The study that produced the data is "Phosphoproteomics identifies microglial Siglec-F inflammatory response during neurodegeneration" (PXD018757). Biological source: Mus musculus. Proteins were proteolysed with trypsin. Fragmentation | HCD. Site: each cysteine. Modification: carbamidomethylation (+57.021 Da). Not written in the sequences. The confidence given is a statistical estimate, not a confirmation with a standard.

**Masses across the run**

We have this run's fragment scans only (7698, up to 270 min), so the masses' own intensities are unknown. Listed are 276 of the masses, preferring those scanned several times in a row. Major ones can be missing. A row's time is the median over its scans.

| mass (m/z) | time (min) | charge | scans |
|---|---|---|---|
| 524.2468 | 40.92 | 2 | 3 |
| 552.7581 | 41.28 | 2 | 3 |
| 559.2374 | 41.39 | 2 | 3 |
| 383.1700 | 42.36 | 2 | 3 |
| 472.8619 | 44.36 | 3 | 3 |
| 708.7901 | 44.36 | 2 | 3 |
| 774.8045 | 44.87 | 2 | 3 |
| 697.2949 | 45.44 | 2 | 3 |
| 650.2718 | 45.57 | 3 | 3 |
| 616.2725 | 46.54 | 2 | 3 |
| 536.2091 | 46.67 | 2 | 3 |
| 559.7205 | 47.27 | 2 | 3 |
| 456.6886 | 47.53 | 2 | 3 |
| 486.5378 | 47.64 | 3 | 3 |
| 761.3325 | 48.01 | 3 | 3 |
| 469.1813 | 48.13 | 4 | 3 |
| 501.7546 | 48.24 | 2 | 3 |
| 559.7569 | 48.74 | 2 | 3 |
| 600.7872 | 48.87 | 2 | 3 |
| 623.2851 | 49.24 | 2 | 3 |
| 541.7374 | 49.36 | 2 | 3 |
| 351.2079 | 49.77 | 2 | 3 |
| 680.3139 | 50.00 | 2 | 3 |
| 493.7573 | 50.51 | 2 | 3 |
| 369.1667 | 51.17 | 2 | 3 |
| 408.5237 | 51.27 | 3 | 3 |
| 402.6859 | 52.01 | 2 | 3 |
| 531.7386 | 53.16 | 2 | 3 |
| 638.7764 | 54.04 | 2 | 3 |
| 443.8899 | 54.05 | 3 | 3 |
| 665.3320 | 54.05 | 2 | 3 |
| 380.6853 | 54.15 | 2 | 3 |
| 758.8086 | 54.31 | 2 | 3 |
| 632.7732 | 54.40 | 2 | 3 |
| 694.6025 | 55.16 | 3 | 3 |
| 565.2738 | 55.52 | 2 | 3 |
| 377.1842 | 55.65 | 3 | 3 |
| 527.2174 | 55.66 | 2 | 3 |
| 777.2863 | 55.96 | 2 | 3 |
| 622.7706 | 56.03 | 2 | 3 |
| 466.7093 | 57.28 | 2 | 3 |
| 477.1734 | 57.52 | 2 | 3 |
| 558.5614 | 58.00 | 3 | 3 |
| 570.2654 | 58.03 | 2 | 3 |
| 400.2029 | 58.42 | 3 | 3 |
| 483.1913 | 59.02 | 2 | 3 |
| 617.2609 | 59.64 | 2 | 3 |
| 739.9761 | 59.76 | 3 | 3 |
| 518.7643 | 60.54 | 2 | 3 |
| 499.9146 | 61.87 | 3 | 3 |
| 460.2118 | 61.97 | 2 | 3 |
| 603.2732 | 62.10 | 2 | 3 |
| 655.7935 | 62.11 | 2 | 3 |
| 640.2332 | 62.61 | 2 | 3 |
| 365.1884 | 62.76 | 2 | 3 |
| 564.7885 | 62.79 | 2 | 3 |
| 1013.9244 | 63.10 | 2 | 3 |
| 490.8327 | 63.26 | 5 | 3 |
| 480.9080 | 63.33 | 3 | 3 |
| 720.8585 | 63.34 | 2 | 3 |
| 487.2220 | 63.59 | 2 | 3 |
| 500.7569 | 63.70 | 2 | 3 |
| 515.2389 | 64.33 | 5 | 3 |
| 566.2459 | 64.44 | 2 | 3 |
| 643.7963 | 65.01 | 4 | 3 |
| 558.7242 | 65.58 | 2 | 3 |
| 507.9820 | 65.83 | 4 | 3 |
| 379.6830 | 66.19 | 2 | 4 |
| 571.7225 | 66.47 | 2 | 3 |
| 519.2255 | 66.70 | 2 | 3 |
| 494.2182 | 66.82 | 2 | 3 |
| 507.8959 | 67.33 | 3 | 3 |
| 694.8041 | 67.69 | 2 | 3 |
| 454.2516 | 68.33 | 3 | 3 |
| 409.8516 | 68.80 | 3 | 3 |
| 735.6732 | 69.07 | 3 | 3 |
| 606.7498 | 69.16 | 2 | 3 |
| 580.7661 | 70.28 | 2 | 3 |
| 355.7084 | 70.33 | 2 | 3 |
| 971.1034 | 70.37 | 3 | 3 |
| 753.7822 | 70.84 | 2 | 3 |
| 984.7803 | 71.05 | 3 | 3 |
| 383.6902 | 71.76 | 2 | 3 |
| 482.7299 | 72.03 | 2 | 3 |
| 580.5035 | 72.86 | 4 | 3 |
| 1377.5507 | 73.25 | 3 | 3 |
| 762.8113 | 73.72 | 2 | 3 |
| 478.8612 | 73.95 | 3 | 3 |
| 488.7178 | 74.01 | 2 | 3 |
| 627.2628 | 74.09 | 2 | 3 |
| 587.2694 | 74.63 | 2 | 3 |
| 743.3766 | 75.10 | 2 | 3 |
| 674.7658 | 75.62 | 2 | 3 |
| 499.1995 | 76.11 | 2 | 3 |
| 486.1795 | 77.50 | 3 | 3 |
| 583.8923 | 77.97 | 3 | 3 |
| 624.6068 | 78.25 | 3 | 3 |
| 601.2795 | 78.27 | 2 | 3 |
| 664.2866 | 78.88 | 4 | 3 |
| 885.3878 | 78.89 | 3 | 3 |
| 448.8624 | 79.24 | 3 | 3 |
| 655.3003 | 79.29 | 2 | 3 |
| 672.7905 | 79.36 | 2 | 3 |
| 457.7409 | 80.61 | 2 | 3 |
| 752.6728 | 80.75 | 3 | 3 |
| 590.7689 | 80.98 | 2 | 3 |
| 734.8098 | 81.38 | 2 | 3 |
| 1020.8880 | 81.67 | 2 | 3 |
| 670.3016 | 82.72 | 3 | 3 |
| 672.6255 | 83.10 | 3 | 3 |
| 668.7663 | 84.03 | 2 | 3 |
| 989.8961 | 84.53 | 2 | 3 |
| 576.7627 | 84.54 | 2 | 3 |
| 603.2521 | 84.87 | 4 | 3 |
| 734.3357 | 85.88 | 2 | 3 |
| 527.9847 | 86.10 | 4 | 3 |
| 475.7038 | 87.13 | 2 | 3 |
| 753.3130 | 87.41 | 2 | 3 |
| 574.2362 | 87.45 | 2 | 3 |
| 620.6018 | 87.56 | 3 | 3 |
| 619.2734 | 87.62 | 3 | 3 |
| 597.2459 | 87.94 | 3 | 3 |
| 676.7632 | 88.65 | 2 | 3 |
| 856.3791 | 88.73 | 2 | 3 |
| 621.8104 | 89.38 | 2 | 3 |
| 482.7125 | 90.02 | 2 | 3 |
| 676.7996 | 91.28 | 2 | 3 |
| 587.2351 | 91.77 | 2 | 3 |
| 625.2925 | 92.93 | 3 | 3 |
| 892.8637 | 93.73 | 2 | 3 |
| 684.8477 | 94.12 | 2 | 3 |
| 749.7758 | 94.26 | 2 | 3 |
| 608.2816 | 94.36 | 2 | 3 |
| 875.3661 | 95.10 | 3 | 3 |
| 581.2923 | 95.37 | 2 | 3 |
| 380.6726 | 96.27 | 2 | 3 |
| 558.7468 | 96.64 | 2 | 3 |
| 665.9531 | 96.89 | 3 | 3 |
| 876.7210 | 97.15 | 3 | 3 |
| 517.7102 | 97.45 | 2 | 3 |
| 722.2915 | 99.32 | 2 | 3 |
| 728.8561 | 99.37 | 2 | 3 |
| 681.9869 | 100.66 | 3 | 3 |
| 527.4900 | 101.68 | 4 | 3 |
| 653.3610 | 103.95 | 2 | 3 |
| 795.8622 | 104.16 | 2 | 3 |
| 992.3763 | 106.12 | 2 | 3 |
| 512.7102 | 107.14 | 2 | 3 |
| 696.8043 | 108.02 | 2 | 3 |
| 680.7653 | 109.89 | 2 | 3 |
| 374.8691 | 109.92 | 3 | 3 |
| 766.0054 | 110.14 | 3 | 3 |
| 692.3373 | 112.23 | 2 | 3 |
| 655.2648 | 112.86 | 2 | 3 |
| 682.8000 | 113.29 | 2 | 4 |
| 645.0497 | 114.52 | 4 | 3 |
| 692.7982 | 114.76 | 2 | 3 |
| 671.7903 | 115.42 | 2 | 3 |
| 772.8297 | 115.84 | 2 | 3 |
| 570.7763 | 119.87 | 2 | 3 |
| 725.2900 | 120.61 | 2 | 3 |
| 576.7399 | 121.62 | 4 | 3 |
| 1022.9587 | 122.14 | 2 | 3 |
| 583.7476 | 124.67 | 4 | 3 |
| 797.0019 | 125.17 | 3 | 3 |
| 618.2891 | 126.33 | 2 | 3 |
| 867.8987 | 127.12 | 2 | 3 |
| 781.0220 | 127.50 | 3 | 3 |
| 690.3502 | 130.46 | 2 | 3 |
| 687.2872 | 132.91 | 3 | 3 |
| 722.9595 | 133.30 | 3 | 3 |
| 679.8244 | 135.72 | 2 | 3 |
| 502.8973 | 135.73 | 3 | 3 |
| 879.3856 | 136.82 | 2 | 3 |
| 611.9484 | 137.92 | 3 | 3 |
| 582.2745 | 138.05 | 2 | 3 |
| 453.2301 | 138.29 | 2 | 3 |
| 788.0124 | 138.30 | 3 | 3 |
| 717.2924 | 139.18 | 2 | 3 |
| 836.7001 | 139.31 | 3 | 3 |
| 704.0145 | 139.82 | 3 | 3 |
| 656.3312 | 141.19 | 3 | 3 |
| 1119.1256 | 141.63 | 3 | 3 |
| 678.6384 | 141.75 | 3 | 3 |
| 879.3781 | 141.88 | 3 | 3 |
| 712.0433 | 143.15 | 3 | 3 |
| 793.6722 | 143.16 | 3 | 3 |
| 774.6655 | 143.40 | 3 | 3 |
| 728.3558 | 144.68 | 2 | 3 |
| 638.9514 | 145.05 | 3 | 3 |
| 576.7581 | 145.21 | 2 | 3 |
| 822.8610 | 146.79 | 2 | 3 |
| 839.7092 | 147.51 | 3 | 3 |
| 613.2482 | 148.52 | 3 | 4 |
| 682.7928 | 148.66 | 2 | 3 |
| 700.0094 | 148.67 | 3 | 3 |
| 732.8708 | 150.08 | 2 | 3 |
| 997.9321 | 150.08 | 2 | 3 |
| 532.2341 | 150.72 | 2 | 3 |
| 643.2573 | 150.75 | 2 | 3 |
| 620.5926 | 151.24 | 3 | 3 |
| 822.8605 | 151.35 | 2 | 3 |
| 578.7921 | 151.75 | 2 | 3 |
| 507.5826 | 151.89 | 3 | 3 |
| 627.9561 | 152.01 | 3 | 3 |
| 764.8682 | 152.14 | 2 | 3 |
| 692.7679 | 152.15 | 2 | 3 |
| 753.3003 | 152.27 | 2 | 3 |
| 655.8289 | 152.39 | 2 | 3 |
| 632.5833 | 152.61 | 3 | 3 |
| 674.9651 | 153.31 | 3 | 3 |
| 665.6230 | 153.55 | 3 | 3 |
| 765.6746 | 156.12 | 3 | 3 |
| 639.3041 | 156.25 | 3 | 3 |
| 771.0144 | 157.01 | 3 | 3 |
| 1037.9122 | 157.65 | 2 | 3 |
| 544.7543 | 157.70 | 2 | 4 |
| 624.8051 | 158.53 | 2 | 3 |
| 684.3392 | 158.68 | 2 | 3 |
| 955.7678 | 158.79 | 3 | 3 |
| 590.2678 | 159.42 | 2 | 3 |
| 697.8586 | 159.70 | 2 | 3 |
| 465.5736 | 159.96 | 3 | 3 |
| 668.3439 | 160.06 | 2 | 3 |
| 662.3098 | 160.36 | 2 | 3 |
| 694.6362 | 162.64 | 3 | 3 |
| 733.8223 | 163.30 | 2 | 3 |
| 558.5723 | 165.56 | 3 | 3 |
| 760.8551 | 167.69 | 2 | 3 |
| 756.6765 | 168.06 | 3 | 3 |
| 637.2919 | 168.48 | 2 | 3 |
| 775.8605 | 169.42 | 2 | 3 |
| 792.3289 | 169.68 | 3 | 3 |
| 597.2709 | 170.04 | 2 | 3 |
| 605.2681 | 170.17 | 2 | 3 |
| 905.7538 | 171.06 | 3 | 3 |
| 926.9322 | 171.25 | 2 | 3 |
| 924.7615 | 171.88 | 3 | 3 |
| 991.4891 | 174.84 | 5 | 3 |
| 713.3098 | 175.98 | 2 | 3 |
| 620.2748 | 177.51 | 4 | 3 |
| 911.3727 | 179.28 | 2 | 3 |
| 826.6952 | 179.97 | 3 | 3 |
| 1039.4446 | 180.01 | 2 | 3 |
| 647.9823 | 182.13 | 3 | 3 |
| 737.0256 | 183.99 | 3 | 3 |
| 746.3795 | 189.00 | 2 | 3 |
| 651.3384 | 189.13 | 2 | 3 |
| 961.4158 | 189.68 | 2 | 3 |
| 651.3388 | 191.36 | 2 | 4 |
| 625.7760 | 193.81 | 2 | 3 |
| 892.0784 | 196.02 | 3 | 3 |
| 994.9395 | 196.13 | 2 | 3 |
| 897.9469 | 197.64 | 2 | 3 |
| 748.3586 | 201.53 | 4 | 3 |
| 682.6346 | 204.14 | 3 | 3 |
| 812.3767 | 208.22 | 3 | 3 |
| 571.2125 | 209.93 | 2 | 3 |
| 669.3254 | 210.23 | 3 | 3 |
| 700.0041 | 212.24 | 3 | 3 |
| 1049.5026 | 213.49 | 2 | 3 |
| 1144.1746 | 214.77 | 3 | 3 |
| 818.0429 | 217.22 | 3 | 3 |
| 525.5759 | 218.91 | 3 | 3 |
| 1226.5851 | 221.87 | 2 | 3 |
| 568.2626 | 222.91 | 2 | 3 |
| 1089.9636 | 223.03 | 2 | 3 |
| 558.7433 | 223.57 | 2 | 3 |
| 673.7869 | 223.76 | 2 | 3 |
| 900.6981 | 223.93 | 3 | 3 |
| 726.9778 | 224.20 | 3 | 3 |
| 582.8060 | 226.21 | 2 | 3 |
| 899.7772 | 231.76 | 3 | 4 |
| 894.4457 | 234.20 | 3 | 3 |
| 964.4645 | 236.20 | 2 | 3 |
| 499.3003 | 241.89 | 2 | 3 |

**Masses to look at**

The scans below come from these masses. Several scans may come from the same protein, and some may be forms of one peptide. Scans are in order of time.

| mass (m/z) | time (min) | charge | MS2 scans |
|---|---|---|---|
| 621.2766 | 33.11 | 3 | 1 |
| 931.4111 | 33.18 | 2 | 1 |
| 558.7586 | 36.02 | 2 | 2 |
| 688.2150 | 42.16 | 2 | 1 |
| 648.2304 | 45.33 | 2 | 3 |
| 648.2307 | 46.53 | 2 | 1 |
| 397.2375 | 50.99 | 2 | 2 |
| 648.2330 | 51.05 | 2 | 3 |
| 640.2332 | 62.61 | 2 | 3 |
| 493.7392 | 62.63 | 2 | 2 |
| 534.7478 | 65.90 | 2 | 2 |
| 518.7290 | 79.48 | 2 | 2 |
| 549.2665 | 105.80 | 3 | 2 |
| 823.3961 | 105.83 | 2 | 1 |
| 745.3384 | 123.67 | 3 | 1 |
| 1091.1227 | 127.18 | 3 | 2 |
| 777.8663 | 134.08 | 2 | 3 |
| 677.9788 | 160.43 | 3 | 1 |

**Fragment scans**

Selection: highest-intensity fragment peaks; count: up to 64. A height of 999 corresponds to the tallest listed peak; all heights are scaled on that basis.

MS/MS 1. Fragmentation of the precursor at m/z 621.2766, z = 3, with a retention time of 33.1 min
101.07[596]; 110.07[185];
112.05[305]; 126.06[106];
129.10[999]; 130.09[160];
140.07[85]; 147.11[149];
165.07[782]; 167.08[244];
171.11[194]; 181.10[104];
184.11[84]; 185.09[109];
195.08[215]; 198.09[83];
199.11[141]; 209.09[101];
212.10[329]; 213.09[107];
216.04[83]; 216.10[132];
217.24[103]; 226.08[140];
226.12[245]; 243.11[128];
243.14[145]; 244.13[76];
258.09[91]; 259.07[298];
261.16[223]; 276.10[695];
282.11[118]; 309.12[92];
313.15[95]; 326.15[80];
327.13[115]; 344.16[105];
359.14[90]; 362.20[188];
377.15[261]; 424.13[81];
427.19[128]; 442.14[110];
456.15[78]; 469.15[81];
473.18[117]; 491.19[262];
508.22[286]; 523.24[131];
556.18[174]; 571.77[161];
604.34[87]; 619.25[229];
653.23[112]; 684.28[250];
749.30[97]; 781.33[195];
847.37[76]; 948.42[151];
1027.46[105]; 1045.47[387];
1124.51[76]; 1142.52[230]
Peptide: M(+15.99)QTNQTPPTY(+79.97)NKTNK
Estimated probability: 99%
From: V-type proton ATPase 116 kDa subunit a 1 (Atp6v0a1, Q9Z1G4)
Fragment annotation:
* 101.07 = imm. Q
* 129.10 = y1-H2O
* 130.09 = y1-NH3
* 147.11 = y1
* 212.10 = b2-CH4SO
* 216.04 = imm. Y(ph)
* 243.14 = y2-H2O
* 244.13 = y2-NH3
* 258.09 = b2-H2O
* 259.07 = b2-NH3
* 261.16 = y2
* 276.10 = b2
* 313.15 = b3-CH4SO
* 326.15 = internal-QTN-H2O
* 344.16 = internal-QTN
* 359.14 = b3-H2O
* 362.20 = y3
* 377.15 = b3
* 424.13 = internal-PTY(+79.97)-H2O
* 427.19 = b4-CH4SO
* 442.14 = internal-PTY(+79.97)
* 473.18 = b4-H2O
* 491.19 = b4
* 523.24 = y8 2+
* 556.18 = internal-PTY(+79.97)N
* 571.77 = y9 2+
* 604.34 = y5
* 619.25 = b5
* 653.23 = internal-PPTY(+79.97)N
* 684.28 = internal-PTY(+79.97)NK
* 781.33 = internal-PPTY(+79.97)NK
* 847.37 = y6
* 948.42 = y7
* 1027.46 = y8-H2O
* 1045.47 = y8
* 1124.51 = y9-H2O
* 1142.52 = y9

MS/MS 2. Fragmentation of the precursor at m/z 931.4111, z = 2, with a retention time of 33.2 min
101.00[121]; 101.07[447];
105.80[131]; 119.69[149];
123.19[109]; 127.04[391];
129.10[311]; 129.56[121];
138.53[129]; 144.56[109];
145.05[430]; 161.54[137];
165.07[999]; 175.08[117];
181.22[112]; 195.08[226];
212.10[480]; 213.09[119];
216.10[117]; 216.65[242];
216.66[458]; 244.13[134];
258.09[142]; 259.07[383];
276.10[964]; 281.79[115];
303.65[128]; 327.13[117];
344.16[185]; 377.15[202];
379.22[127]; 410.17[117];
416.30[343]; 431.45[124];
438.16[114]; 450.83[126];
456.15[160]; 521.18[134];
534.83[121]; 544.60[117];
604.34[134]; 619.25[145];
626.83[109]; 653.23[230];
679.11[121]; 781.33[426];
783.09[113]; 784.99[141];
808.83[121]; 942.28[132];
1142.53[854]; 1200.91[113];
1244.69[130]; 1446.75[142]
Same neutral mass as scan 1, at another charge and at about the same time. The peaks in common include that scan's b2, b3, b5, y5 and y9.
Peptide: M(+15.99)QTNQTPPTY(+79.97)NKTNK
Estimated probability: 80%
Competing matches: M(+15.99)QTNQTPPT(+79.97)YNKTNK (confidence 5%)
From: V-type proton ATPase 116 kDa subunit a 1 (Atp6v0a1, Q9Z1G4)
Fragment annotation (first sequence):
* 101.07 = imm. Q
* 129.10 = y1-H2O
* 212.10 = b2-CH4SO
* 244.13 = y2-NH3
* 258.09 = b2-H2O
* 259.07 = b2-NH3
* 276.10 = b2
* 344.16 = internal-QTN
* 377.15 = b3
* 604.34 = y5
* 619.25 = b5
* 653.23 = internal-PPTY(+79.97)N
* 781.33 = internal-PPTY(+79.97)NK
* 1142.53 = y9

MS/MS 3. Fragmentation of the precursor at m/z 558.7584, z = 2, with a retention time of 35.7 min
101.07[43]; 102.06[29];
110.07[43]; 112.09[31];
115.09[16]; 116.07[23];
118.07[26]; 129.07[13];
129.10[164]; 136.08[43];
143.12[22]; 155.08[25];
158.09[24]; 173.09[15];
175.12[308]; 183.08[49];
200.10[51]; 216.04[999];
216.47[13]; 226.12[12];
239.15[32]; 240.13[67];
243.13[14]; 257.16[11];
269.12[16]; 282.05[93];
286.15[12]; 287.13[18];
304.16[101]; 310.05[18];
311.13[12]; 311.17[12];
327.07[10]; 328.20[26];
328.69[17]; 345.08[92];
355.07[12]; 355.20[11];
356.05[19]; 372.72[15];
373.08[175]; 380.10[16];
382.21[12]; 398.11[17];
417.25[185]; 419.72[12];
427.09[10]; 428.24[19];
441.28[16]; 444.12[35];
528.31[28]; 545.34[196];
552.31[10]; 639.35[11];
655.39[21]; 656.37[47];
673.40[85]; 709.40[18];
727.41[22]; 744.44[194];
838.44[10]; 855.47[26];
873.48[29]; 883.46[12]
Peptide: Y(+79.97)EAQKLER
Estimated probability: 99%
From: Cytosolic acyl coenzyme A thioester hydrolase (Acot7, Q91V12)
Fragment annotation:
* 101.07 = imm. Q
* 102.06 = imm. E
* 112.09 = imm. R-NH3
* 136.08 = imm. Y
* 158.09 = y1-NH3
* 175.12 = y1
* 200.10 = internal-AQ
* 216.04 = a1
* 243.13 = internal-LE
* 257.16 = internal-QK
* 286.15 = y2-H2O
* 287.13 = y2-NH3
* 304.16 = y2
* 328.20 = y5-H2O 2+
* 328.69 = y5-NH3 2+
* 345.08 = a2
* 355.07 = b2-H2O
* 372.72 = y6 2+
* 373.08 = b2
* 417.25 = y3
* 428.24 = y7-H2O 2+
* 441.28 = internal-AQKL
* 444.12 = b3
* 528.31 = y4-NH3
* 545.34 = y4
* 655.39 = y5-H2O
* 656.37 = y5-NH3
* 673.40 = y5
* 727.41 = y6-NH3
* 744.44 = y6
* 855.47 = y7-H2O
* 873.48 = y7

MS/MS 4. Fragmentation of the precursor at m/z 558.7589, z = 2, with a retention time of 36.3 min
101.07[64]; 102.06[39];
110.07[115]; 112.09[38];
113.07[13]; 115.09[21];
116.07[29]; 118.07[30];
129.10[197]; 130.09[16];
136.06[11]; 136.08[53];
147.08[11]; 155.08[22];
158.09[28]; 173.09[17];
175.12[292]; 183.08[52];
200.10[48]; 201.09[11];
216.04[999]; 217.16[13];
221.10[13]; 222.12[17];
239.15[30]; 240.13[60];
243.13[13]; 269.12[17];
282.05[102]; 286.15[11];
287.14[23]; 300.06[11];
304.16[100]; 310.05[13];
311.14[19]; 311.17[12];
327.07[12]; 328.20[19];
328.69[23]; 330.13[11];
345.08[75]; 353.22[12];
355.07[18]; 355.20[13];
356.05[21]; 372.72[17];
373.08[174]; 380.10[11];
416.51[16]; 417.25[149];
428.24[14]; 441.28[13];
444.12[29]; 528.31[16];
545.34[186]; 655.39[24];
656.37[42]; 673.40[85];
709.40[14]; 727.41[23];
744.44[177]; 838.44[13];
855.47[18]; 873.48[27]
The same precursor as scan 3. Recurring here: that scan's y1, y2, y3, y4, y5, y6, y6 2+ and y7.
Peptide: Y(+79.97)EAQKLER
Estimated probability: 99%
From: Cytosolic acyl coenzyme A thioester hydrolase (Acot7, Q91V12)
Fragment annotation:
* 101.07 = imm. Q
* 102.06 = imm. E
* 112.09 = imm. R-NH3
* 136.08 = imm. Y
* 158.09 = y1-NH3
* 173.09 = internal-EA-CO
* 175.12 = y1
* 183.08 = internal-EA-H2O
* 200.10 = internal-AQ
* 201.09 = internal-EA
* 216.04 = a1
* 243.13 = internal-LE
* 286.15 = y2-H2O
* 287.14 = y2-NH3
* 304.16 = y2
* 328.20 = y5-H2O 2+
* 328.69 = y5-NH3 2+
* 345.08 = a2
* 355.07 = b2-H2O
* 372.72 = y6 2+
* 373.08 = b2
* 417.25 = y3
* 428.24 = y7-H2O 2+
* 441.28 = internal-AQKL
* 444.12 = b3
* 528.31 = y4-NH3
* 545.34 = y4
* 655.39 = y5-H2O
* 656.37 = y5-NH3
* 673.40 = y5
* 727.41 = y6-NH3
* 744.44 = y6
* 855.47 = y7-H2O
* 873.48 = y7

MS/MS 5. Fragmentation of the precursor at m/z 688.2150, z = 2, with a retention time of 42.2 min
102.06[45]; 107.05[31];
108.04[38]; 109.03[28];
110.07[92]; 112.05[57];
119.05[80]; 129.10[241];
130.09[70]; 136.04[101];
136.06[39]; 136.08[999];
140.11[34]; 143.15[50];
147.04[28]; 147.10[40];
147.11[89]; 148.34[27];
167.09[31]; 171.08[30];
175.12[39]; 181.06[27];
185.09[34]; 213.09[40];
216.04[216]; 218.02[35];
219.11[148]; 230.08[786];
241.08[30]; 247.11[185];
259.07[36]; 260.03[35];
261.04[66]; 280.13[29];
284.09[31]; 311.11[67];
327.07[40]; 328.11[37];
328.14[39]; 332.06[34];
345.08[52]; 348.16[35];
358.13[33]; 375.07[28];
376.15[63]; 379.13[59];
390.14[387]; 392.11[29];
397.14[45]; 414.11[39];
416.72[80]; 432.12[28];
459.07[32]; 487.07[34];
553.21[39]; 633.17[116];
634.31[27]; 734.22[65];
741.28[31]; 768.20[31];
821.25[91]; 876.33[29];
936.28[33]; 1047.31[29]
Peptide: YM(+15.99)EDSTY(+79.97)Y(+79.97)K
Estimated probability: 95%
From: Focal adhesion kinase 1 (Ptk2, P34152)
Fragment annotation:
* 102.06 = imm. E
* 129.10 = y1-H2O
* 130.09 = y1-NH3
* 136.08 = imm. Y
* 147.11 = y1
* 216.04 = imm. Y(ph)
* 247.11 = b2-CH4SO
* 311.11 = b2
* 376.15 = b3-CH4SO
* 390.14 = y2
* 392.11 = internal-M(+15.99)ED
* 414.11 = internal-STY(+79.97)-H2O
* 432.12 = internal-STY(+79.97)
* 633.17 = y3
* 734.22 = y4
* 821.25 = y5
* 936.28 = y6
* 1047.31 = y7-H2O

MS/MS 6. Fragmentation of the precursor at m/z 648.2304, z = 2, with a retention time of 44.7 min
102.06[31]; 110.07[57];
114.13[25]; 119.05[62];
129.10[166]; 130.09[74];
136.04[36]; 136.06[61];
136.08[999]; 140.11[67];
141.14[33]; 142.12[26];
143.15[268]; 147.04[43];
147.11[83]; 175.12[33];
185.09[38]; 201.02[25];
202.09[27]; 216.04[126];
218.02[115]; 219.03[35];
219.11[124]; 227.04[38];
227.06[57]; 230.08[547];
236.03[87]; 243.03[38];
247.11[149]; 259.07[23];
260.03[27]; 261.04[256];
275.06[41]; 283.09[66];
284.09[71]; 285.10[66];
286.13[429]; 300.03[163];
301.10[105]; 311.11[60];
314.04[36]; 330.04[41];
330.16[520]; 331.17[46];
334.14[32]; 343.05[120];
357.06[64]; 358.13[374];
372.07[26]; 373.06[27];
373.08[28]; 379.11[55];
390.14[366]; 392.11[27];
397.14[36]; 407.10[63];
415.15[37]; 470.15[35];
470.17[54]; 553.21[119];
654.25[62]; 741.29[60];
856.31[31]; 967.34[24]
Against scan 5, this peptide measures about 79.97 Da lighter. Recurring here: scan 5's b2, y1 and y2. Moved by the same mass: that scan's y3 to 553.21, y4 to 654.25, y5 to 741.29, y6 to 856.31.
Peptide: YM(+15.99)EDSTYY(+79.97)K
Estimated probability: 95%
From: Focal adhesion kinase 1 (Ptk2, P34152)
Fragment annotation:
* 102.06 = imm. E
* 129.10 = y1-H2O
* 130.09 = y1-NH3
* 136.08 = imm. Y
* 147.11 = y1
* 216.04 = imm. Y(ph)
* 247.11 = b2-CH4SO
* 311.11 = b2
* 390.14 = y2
* 392.11 = internal-M(+15.99)ED
* 553.21 = y3
* 654.25 = y4
* 741.29 = y5
* 856.31 = y6
* 967.34 = y7-H2O

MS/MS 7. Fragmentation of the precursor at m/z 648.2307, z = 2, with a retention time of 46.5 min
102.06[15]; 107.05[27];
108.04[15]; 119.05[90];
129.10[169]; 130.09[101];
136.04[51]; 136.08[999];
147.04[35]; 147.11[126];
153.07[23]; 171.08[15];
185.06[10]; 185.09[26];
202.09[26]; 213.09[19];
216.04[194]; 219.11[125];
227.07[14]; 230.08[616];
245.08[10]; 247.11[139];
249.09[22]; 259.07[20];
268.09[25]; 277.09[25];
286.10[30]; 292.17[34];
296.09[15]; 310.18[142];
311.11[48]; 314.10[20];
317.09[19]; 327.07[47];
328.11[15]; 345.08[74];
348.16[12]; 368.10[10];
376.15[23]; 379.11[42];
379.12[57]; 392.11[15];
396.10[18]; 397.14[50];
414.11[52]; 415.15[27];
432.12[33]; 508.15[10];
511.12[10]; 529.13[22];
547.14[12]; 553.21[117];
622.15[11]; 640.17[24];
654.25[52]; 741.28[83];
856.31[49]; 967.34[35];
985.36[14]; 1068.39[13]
Same precursor as scan 6, but 2 min later. A modification may sit on another residue here, which would move the fragments between the two sites. Shared peaks include that scan's b2, y1, y3, y4, y5 and y6.
Peptide: YM(+15.99)EDSTY(+79.97)YK
Estimated probability: 99%
From: Focal adhesion kinase 1 (Ptk2, P34152)
Fragment annotation:
* 102.06 = imm. E
* 129.10 = y1-H2O
* 130.09 = y1-NH3
* 136.08 = imm. Y
* 147.11 = y1
* 216.04 = imm. Y(ph)
* 227.07 = internal-ED-H2O
* 245.08 = internal-ED
* 247.11 = b2-CH4SO
* 249.09 = internal-M(+15.99)E-CO
* 259.07 = internal-M(+15.99)E-H2O
* 277.09 = internal-M(+15.99)E
* 292.17 = y2-H2O
* 310.18 = y2
* 311.11 = b2
* 317.09 = internal-TY(+79.97)-CO
* 327.07 = internal-TY(+79.97)-H2O
* 345.08 = internal-TY(+79.97)
* 376.15 = b3-CH4SO
* 392.11 = internal-M(+15.99)ED
* 414.11 = internal-STY(+79.97)-H2O
* 432.12 = internal-STY(+79.97)
* 508.15 = internal-TY(+79.97)Y
* 547.14 = internal-DSTY(+79.97)
* 553.21 = y3
* 654.25 = y4
* 741.28 = y5
* 856.31 = y6
* 967.34 = y7-H2O
* 985.36 = y7
* 1068.39 = y8-CH4SO

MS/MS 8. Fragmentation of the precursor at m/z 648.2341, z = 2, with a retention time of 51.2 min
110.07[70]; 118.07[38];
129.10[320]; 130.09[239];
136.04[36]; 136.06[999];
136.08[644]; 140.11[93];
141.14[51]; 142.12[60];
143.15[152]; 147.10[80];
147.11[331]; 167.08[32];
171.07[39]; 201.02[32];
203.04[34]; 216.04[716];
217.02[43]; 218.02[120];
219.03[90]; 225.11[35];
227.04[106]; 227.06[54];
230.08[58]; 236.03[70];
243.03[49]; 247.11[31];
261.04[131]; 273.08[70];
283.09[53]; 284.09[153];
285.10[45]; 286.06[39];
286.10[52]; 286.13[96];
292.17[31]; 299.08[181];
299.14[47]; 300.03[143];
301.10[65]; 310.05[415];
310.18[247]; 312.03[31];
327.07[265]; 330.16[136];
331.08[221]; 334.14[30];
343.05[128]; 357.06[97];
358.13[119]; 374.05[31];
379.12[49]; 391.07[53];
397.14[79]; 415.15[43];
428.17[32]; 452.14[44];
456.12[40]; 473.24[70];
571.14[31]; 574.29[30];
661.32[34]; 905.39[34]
Peptide: Y(+79.97)M(+15.99)EDSTYYK
Estimated probability: 90%
From: Focal adhesion kinase 1 (Ptk2, P34152)
Fragment annotation:
* 129.10 = y1-H2O
* 130.09 = y1-NH3
* 136.08 = imm. Y
* 147.11 = y1
* 216.04 = a1
* 292.17 = y2-H2O
* 310.18 = y2
* 327.07 = b2-CH4SO
* 391.07 = b2
* 456.12 = b3-CH4SO
* 473.24 = y3
* 571.14 = b4-CH4SO
* 574.29 = y4
* 661.32 = y5
* 905.39 = y7

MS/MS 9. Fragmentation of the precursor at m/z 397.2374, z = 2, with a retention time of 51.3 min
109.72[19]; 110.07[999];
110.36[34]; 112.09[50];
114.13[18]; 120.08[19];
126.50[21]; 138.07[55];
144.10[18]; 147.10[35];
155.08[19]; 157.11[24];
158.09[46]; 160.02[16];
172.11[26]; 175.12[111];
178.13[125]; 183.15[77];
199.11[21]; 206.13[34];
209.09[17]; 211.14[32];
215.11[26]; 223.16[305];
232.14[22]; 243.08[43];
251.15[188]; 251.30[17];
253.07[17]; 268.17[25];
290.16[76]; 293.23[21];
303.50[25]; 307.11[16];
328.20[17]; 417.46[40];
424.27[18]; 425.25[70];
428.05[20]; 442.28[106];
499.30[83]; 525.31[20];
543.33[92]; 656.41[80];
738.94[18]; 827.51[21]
Peptide: HLTPLGR
Estimated probability: 90%
From: Limbic system-associated membrane protein (Lsamp, Q8BLK3)
Fragment annotation:
* 110.07 = imm. H
* 112.09 = imm. R-NH3
* 157.11 = y1-H2O
* 158.09 = y1-NH3
* 175.12 = y1
* 183.15 = internal-PL-CO
* 199.11 = internal-TP
* 211.14 = internal-PL
* 215.11 = y2-NH3
* 223.16 = a2
* 232.14 = y2
* 251.15 = b2
* 268.17 = internal-PLG
* 328.20 = y3-NH3
* 424.27 = y4-H2O
* 425.25 = y4-NH3
* 442.28 = y4
* 525.31 = y5-H2O
* 543.33 = y5
* 656.41 = y6

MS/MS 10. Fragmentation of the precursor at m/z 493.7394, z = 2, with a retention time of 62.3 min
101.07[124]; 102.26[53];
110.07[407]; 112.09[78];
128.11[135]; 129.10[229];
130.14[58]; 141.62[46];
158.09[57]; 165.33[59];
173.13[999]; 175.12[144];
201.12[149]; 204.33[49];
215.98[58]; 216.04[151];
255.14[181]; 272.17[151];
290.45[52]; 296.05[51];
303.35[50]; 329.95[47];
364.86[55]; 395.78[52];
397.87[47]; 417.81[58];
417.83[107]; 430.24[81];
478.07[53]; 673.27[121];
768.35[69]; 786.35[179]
Peptide: TVLY(+79.97)GTPR
Estimated probability: 99%
From: SLIT and NTRK-like protein 2 (Slitrk2, Q810C0)
Fragment annotation:
* 112.09 = imm. R-NH3
* 158.09 = y1-NH3
* 173.13 = a2
* 175.12 = y1
* 201.12 = b2
* 216.04 = imm. Y(ph)
* 255.14 = y2-NH3
* 272.17 = y2
* 430.24 = y4
* 673.27 = y5
* 768.35 = y6-H2O
* 786.35 = y6

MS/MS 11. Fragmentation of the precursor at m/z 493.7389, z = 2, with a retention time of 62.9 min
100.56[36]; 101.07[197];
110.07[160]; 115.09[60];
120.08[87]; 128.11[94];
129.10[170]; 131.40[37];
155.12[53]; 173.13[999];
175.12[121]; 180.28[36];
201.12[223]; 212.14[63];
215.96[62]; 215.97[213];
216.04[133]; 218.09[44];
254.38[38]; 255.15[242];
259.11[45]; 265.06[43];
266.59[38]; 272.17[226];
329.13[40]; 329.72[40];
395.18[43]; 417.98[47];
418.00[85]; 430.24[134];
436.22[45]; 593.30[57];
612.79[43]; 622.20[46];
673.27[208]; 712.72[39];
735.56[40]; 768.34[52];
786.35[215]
Same precursor as scan 10. The peaks in common include that scan's b2, y1, y2, y4, y5 and y6.
Peptide: TVLY(+79.97)GTPR
Estimated probability: 99%
From: SLIT and NTRK-like protein 2 (Slitrk2, Q810C0)
Fragment annotation:
* 173.13 = a2
* 175.12 = y1
* 201.12 = b2
* 216.04 = imm. Y(ph)
* 255.15 = y2-NH3
* 272.17 = y2
* 430.24 = y4
* 673.27 = y5
* 768.34 = y6-H2O
* 786.35 = y6

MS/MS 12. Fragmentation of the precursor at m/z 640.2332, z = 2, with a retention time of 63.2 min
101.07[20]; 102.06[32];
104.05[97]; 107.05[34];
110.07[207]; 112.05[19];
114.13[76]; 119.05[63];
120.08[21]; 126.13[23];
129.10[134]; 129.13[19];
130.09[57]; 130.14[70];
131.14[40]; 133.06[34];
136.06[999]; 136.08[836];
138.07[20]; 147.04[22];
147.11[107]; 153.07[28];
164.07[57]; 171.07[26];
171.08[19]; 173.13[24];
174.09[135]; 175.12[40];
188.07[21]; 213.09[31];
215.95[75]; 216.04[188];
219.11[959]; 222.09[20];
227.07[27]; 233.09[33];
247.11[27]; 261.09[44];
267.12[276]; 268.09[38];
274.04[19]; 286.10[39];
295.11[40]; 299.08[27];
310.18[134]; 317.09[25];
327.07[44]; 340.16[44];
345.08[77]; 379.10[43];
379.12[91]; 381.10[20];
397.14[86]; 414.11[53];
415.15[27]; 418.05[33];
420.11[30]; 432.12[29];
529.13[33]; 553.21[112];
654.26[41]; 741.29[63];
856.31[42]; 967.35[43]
Relative to scan 6, this peptide measures about 15.99 Da lighter. Recurring here: that scan's y1, y3, y4, y5 and y6. Moved by the same mass: scan 6's b2 to 295.11.
Peptide: YMEDSTY(+79.97)YK
Estimated probability: 98%
From: Focal adhesion kinase 1 (Ptk2, P34152)
Fragment annotation:
* 102.06 = imm. E
* 104.05 = imm. M
* 129.10 = y1-H2O
* 130.09 = y1-NH3
* 136.08 = imm. Y
* 147.11 = y1
* 216.04 = imm. Y(ph)
* 267.12 = a2
* 295.11 = b2
* 310.18 = y2
* 414.11 = internal-STY(+79.97)-H2O
* 432.12 = internal-STY(+79.97)
* 553.21 = y3
* 654.26 = y4
* 741.29 = y5
* 856.31 = y6
* 967.35 = y7-H2O

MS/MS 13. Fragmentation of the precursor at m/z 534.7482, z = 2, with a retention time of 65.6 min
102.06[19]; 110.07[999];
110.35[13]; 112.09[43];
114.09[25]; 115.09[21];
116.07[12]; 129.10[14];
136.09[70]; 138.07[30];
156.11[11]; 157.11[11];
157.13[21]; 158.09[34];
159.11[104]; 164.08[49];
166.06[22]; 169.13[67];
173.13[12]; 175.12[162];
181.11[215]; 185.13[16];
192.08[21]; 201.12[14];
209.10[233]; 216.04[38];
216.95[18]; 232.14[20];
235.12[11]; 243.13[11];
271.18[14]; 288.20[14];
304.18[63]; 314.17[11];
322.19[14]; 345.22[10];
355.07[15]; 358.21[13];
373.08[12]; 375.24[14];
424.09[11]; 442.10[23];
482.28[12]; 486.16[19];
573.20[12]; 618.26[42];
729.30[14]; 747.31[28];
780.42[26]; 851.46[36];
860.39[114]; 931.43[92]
Peptide: HALEY(+79.97)SLR
Estimated probability: 99%
From: Limbic system-associated membrane protein (Lsamp, Q8BLK3)
Fragment annotation:
* 102.06 = imm. E
* 110.07 = imm. H
* 112.09 = imm. R-NH3
* 157.11 = y1-H2O
* 157.13 = internal-AL-CO
* 158.09 = y1-NH3
* 173.13 = internal-SL-CO
* 175.12 = y1
* 181.11 = a2
* 185.13 = internal-AL
* 201.12 = internal-SL
* 209.10 = b2
* 216.04 = imm. Y(ph)
* 243.13 = internal-LE
* 271.18 = y2-NH3
* 288.20 = y2
* 304.18 = b3-H2O
* 314.17 = internal-ALE
* 322.19 = b3
* 355.07 = internal-EY(+79.97)-H2O
* 358.21 = y3-NH3
* 373.08 = internal-EY(+79.97)
* 375.24 = y3
* 486.16 = internal-LEY(+79.97)
* 573.20 = internal-LEY(+79.97)S
* 618.26 = y4
* 729.30 = y5-H2O
* 747.31 = y5
* 860.39 = y6
* 931.43 = y7

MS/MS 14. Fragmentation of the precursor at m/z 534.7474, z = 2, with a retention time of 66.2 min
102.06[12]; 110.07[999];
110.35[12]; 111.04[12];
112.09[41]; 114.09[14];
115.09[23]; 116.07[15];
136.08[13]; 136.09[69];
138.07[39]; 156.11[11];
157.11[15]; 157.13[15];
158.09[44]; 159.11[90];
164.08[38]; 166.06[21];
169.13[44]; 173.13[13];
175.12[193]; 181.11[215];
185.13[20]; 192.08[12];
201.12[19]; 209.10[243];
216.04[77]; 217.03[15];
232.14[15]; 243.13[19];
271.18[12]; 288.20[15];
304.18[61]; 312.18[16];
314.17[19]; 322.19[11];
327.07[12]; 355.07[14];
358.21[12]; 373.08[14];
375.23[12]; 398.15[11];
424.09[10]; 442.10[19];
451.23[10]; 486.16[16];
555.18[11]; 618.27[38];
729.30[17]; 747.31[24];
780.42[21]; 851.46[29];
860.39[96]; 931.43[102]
Same precursor as scan 13. The peaks in common include scan 13's b3, y1, y2, y3, y4, y5, y6 and y7.
Peptide: HALEY(+79.97)SLR
Estimated probability: 99%
From: Limbic system-associated membrane protein (Lsamp, Q8BLK3)
Fragment annotation:
* 102.06 = imm. E
* 110.07 = imm. H
* 112.09 = imm. R-NH3
* 136.08 = imm. Y
* 157.11 = y1-H2O
* 157.13 = internal-AL-CO
* 158.09 = y1-NH3
* 173.13 = internal-SL-CO
* 175.12 = y1
* 181.11 = a2
* 185.13 = internal-AL
* 201.12 = internal-SL
* 209.10 = b2
* 216.04 = imm. Y(ph)
* 243.13 = internal-LE
* 271.18 = y2-NH3
* 288.20 = y2
* 304.18 = b3-H2O
* 314.17 = internal-ALE
* 322.19 = b3
* 355.07 = internal-EY(+79.97)-H2O
* 358.21 = y3-NH3
* 373.08 = internal-EY(+79.97)
* 375.23 = y3
* 451.23 = b4
* 486.16 = internal-LEY(+79.97)
* 618.27 = y4
* 729.30 = y5-H2O
* 747.31 = y5
* 860.39 = y6
* 931.43 = y7

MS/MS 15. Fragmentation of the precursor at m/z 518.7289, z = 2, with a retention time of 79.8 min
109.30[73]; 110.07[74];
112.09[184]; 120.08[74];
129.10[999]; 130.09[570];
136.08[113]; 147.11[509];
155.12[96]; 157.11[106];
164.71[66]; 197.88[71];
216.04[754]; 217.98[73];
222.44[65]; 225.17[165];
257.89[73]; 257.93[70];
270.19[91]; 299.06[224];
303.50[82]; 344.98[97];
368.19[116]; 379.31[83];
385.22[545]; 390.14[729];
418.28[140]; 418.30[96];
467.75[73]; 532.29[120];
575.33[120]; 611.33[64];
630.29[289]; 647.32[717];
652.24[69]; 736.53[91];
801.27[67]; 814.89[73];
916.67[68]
Peptide: RLDFDY(+79.97)K
Estimated probability: 99%
From: Endophilin-A1 (Sh3gl2, Q62420) (or a close relative)
Fragment annotation:
* 112.09 = imm. R-NH3
* 120.08 = imm. F
* 129.10 = y1-H2O
* 130.09 = y1-NH3
* 136.08 = imm. Y
* 147.11 = y1
* 216.04 = imm. Y(ph)
* 270.19 = b2
* 368.19 = b3-NH3
* 385.22 = b3
* 390.14 = y2
* 532.29 = b4
* 630.29 = b5-NH3
* 647.32 = b5
* 652.24 = y4

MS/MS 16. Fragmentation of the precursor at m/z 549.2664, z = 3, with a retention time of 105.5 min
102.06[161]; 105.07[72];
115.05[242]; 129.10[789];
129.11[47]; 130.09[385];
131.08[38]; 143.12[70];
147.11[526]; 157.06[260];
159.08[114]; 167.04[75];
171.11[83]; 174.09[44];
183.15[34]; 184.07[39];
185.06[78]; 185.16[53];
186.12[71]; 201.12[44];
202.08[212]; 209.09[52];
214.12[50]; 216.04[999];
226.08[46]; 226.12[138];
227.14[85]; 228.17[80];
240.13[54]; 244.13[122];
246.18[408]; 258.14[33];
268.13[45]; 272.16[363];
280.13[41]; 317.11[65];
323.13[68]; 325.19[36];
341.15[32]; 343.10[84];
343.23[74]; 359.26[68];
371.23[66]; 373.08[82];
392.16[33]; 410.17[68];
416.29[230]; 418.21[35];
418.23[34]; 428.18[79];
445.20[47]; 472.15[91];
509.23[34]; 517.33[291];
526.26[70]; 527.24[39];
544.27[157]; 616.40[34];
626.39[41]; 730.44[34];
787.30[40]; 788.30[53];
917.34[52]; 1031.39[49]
Peptide: SNDKVY(+79.97)ENVTGLVK
Estimated probability: 99%
From: Focal adhesion kinase 1 (Ptk2, P34152)
Fragment annotation:
* 102.06 = imm. E
* 129.10 = y1-H2O
* 130.09 = y1-NH3
* 147.11 = y1
* 174.09 = a2
* 184.07 = b2-H2O
* 185.06 = b2-NH3
* 202.08 = b2
* 216.04 = imm. Y(ph)
* 228.17 = y2-H2O
* 240.13 = internal-VTG-H2O
* 246.18 = y2
* 258.14 = internal-VTG
* 272.16 = internal-TGL
* 317.11 = b3
* 359.26 = y3
* 371.23 = internal-VTGL
* 416.29 = y4
* 428.18 = b4-NH3
* 445.20 = b4
* 472.15 = internal-VY(+79.97)E
* 517.33 = y5
* 526.26 = b5-H2O
* 527.24 = b5-NH3
* 544.27 = b5
* 616.40 = y6
* 730.44 = y7
* 787.30 = b6

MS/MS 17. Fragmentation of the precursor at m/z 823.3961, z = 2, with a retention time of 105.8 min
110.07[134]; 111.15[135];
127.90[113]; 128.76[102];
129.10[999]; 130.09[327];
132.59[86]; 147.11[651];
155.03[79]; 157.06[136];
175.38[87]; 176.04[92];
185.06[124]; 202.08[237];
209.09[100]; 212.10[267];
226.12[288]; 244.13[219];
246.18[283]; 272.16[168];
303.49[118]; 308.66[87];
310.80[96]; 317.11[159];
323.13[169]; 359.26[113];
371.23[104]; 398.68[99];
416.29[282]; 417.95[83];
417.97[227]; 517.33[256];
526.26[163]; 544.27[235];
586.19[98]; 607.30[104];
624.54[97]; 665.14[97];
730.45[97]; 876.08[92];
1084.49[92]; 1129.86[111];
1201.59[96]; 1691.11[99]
Same neutral mass as scan 16, at another charge and at about the same time. The peaks in common include that scan's b3, b5, y1, y2, y3, y4, y5 and y7.
Peptide: SNDKVY(+79.97)ENVTGLVK
Estimated probability: 99%
From: Focal adhesion kinase 1 (Ptk2, P34152)
Fragment annotation:
* 129.10 = y1-H2O
* 130.09 = y1-NH3
* 147.11 = y1
* 185.06 = b2-NH3
* 202.08 = b2
* 246.18 = y2
* 272.16 = internal-TGL
* 317.11 = b3
* 359.26 = y3
* 371.23 = internal-VTGL
* 416.29 = y4
* 517.33 = y5
* 526.26 = b5-H2O
* 544.27 = b5
* 586.19 = internal-VY(+79.97)EN
* 730.45 = y7
* 1201.59 = y10

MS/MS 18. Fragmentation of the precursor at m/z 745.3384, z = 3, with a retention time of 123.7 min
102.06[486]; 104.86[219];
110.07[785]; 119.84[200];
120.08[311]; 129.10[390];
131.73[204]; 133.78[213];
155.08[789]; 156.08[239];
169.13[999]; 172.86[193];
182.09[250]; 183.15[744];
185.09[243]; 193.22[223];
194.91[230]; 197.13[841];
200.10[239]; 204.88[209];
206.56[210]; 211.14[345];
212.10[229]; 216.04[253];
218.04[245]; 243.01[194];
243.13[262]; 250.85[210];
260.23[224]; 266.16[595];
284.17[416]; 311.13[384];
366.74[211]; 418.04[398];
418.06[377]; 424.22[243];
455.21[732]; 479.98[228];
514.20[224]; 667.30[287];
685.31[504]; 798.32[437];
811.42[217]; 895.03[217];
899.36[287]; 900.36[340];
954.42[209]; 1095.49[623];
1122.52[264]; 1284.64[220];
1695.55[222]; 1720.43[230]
Peptide: QAEIENPLEDPVTGDY(+79.97)VHK
Estimated probability: 90%
From: V-type proton ATPase 116 kDa subunit a 1 (Atp6v0a1, Q9Z1G4)
Fragment annotation:
* 102.06 = imm. E
* 110.07 = imm. H
* 129.10 = y1-H2O
* 182.09 = b2-H2O
* 200.10 = b2
* 216.04 = imm. Y(ph)
* 266.16 = y2-H2O
* 284.17 = y2
* 311.13 = b3-H2O
* 424.22 = b4-H2O
* 455.21 = internal-PLED
* 667.30 = b6-H2O
* 685.31 = b6
* 798.32 = y6
* 899.36 = y7
* 1095.49 = y9

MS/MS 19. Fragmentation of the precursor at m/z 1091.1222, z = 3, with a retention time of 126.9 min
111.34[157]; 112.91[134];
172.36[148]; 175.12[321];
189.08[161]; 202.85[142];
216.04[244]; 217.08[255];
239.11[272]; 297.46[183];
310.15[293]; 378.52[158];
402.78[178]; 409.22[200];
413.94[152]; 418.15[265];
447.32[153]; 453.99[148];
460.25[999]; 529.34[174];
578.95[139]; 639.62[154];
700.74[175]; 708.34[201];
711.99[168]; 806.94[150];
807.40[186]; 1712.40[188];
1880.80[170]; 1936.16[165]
Peptide: THAVSVSETDDY(+79.97)AEIIDEEDTYTM(+15.99)PSTR
Estimated probability: 15%
Competing matches: THAVSVS(+79.97)ETDDYAEIIDEEDTYTM(+15.99)PSTR (confidence 10%); THAVSVSETDDYAEIIDEEDTY(+79.97)TM(+15.99)PSTR (confidence 10%); THAVSVSETDDYAEIIDEEDT(+79.97)YTM(+15.99)PSTR (confidence 10%)
From: Focal adhesion kinase 1 (Ptk2, P34152), if the peptide is right
Fragment annotation (first sequence):
* 175.12 = y1
* 216.04 = imm. Y(ph)
* 239.11 = b2
* 310.15 = b3
* 409.22 = b4
* 460.25 = y4
* 708.34 = y6
* 807.40 = y7-CH4SO

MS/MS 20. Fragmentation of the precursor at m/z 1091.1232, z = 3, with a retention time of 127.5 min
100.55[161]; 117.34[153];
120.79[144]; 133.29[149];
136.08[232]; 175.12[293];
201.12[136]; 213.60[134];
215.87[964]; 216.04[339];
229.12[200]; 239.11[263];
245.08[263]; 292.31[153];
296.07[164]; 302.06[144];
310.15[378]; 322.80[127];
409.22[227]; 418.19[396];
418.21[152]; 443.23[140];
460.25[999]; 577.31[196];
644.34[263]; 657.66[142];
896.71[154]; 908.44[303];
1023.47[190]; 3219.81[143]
Peptide: THAVSVSETDDYAEIIDEEDTY(+79.97)TM(+15.99)PSTR
Estimated probability: 20%
Competing matches: THAVSVSETDDYAEIIDEEDT(+79.97)YTM(+15.99)PSTR (confidence 15%); THAVSVSETDDY(+79.97)AEIIDEEDTYTM(+15.99)PSTR (confidence 10%); THAVSVSETDDYAEIIDEEDTYT(+79.97)M(+15.99)PSTR (confidence 5%)
From: Focal adhesion kinase 1 (Ptk2, P34152), if the peptide is right
Fragment annotation (first sequence):
* 136.08 = imm. Y
* 175.12 = y1
* 216.04 = imm. Y(ph)
* 239.11 = b2
* 310.15 = b3
* 409.22 = b4
* 443.23 = y4-NH3
* 460.25 = y4
* 577.31 = b6-H2O
* 644.34 = y6-CH4SO

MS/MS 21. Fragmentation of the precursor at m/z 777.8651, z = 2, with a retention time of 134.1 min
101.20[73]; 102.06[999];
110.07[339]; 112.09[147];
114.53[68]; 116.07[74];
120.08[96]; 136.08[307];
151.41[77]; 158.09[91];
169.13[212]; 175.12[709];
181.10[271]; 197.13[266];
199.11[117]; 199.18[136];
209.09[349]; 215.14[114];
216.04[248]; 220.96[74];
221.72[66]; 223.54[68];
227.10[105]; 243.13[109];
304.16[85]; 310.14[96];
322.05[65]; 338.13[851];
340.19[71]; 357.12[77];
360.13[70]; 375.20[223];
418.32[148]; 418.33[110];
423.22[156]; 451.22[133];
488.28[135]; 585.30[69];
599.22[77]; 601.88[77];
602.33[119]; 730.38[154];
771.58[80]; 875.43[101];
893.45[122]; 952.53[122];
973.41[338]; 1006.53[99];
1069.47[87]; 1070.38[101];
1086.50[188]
Peptide: EPELLY(+79.97)QNIAER
Estimated probability: 99%
From: SLIT and NTRK-like protein 2 (Slitrk2, Q810C0)
Fragment annotation:
* 102.06 = a1
* 112.09 = imm. R-NH3
* 136.08 = imm. Y
* 158.09 = y1-NH3
* 175.12 = y1
* 199.11 = a2
* 209.09 = b2-H2O
* 215.14 = internal-EL-CO
* 216.04 = imm. Y(ph)
* 227.10 = b2
* 243.13 = internal-EL
* 304.16 = y2
* 338.13 = b3-H2O
* 340.19 = internal-PEL
* 357.12 = internal-LY(+79.97)
* 375.20 = y3
* 451.22 = b4-H2O
* 488.28 = y4
* 585.30 = y5-NH3
* 599.22 = internal-LY(+79.97)QN
* 602.33 = y5
* 730.38 = y6
* 973.41 = y7
* 1069.47 = y8-NH3
* 1086.50 = y8

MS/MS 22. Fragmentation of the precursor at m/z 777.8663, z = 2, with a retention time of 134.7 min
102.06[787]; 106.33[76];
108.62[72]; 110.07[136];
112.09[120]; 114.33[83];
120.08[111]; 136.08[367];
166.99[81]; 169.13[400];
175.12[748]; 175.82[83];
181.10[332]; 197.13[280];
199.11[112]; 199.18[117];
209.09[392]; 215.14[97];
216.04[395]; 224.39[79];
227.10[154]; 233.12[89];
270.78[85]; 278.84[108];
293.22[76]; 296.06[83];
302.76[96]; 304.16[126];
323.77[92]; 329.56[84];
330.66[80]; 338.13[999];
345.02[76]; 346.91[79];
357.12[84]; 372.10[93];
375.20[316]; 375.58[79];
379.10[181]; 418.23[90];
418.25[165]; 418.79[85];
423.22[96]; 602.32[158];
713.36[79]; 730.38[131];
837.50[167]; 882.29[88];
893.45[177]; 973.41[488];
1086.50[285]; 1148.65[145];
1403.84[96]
The same precursor as scan 21. Shared peaks include that scan's b2, y1, y2, y3, y5, y6, y7 and y8.
Peptide: EPELLY(+79.97)QNIAER
Estimated probability: 99%
From: SLIT and NTRK-like protein 2 (Slitrk2, Q810C0)
Fragment annotation:
* 102.06 = a1
* 112.09 = imm. R-NH3
* 136.08 = imm. Y
* 175.12 = y1
* 199.11 = a2
* 209.09 = b2-H2O
* 216.04 = imm. Y(ph)
* 227.10 = b2
* 304.16 = y2
* 338.13 = b3-H2O
* 357.12 = internal-LY(+79.97)
* 372.10 = internal-Y(+79.97)Q
* 375.20 = y3
* 602.32 = y5
* 713.36 = y6-NH3
* 730.38 = y6
* 973.41 = y7
* 1086.50 = y8

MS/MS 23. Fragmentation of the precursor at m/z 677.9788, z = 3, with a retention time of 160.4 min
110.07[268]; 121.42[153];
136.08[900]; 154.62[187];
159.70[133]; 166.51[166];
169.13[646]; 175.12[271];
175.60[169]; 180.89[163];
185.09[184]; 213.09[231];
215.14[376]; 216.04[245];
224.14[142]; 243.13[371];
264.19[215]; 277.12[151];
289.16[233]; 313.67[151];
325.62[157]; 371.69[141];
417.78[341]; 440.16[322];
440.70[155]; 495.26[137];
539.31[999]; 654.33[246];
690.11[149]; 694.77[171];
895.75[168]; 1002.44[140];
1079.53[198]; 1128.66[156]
Peptide: IEDPVY(+79.97)GVYYVDHINR
Estimated probability: 75%
Competing matches: IEDPVYGVY(+79.97)YVDHINR (confidence 10%)
From: Membrane-associated guanylate kinase, WW and PDZ domain-containing protein 1 (Magi1, Q6RHR9)
Fragment annotation (first sequence):
* 110.07 = imm. H
* 136.08 = imm. Y
* 175.12 = y1
* 185.09 = internal-DP-CO
* 213.09 = internal-DP
* 215.14 = a2
* 216.04 = imm. Y(ph)
* 243.13 = b2
* 289.16 = y2
* 440.16 = internal-PVY(+79.97)
* 539.31 = y4
* 654.33 = y5
* 1079.53 = y8

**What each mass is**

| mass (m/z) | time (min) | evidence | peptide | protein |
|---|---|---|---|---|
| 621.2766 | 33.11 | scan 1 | M(+15.99)QTNQTPPTY(+79.97)NKTNK | Atp6v0a1 |
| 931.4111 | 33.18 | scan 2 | M(+15.99)QTNQTPPTY(+79.97)NKTNK (site uncertain) | Atp6v0a1 |
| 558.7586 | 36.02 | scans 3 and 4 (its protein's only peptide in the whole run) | Y(+79.97)EAQKLER | Acot7 (rests on one peptide) |
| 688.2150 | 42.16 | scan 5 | YM(+15.99)EDSTY(+79.97)Y(+79.97)K | Ptk2 |
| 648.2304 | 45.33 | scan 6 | YM(+15.99)EDSTYY(+79.97)K | Ptk2 |
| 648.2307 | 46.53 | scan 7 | YM(+15.99)EDSTY(+79.97)YK | Ptk2 |
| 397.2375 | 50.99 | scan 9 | HLTPLGR | Lsamp |
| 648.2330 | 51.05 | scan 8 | Y(+79.97)M(+15.99)EDSTYYK | Ptk2 |
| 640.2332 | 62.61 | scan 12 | YMEDSTY(+79.97)YK | Ptk2 |
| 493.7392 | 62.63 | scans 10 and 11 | TVLY(+79.97)GTPR | Slitrk2 |
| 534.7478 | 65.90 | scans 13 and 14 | HALEY(+79.97)SLR | Lsamp |
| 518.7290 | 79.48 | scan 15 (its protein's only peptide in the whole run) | RLDFDY(+79.97)K | Sh3gl2 (or a close relative) (rests on one peptide) |
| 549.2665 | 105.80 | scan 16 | SNDKVY(+79.97)ENVTGLVK | Ptk2 |
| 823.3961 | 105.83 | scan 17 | SNDKVY(+79.97)ENVTGLVK | Ptk2 |
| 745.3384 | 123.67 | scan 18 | QAEIENPLEDPVTGDY(+79.97)VHK | Atp6v0a1 |
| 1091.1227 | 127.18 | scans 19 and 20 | THAVSVSETDDYAEIIDEEDTY(+79.97)TM(+15.99)PSTR (only a guess) | Ptk2, if the peptide is right |
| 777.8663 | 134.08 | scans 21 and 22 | EPELLY(+79.97)QNIAER | Slitrk2 |
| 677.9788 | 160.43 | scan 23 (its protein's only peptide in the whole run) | IEDPVY(+79.97)GVYYVDHINR (site uncertain) | Magi1 (rests on one peptide) |

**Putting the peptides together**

- Scans 1, 2 and 18: 2 peptides of V-type proton ATPase 116 kDa subunit a 1 (Atp6v0a1, Q9Z1G4). These scans cover residues 206-224 and 362-376 of its 839 residues.
- Scans 5, 6, 7, 8, 12, 16 and 17: 2 peptides of Focal adhesion kinase 1 (Ptk2, P34152). These scans cover residues 570-578 and 920-933 of its 1052 residues. Scans 19 and 20 may belong here too.
- Scans 9, 13 and 14: 2 peptides of Limbic system-associated membrane protein (Lsamp, Q8BLK3). These scans cover residues 90-97 and 167-173 of its 341 residues.
- Scans 10, 11, 21 and 22: 2 peptides of SLIT and NTRK-like protein 2 (Slitrk2, Q810C0). These scans cover residues 752-763 and 802-809 of its 846 residues.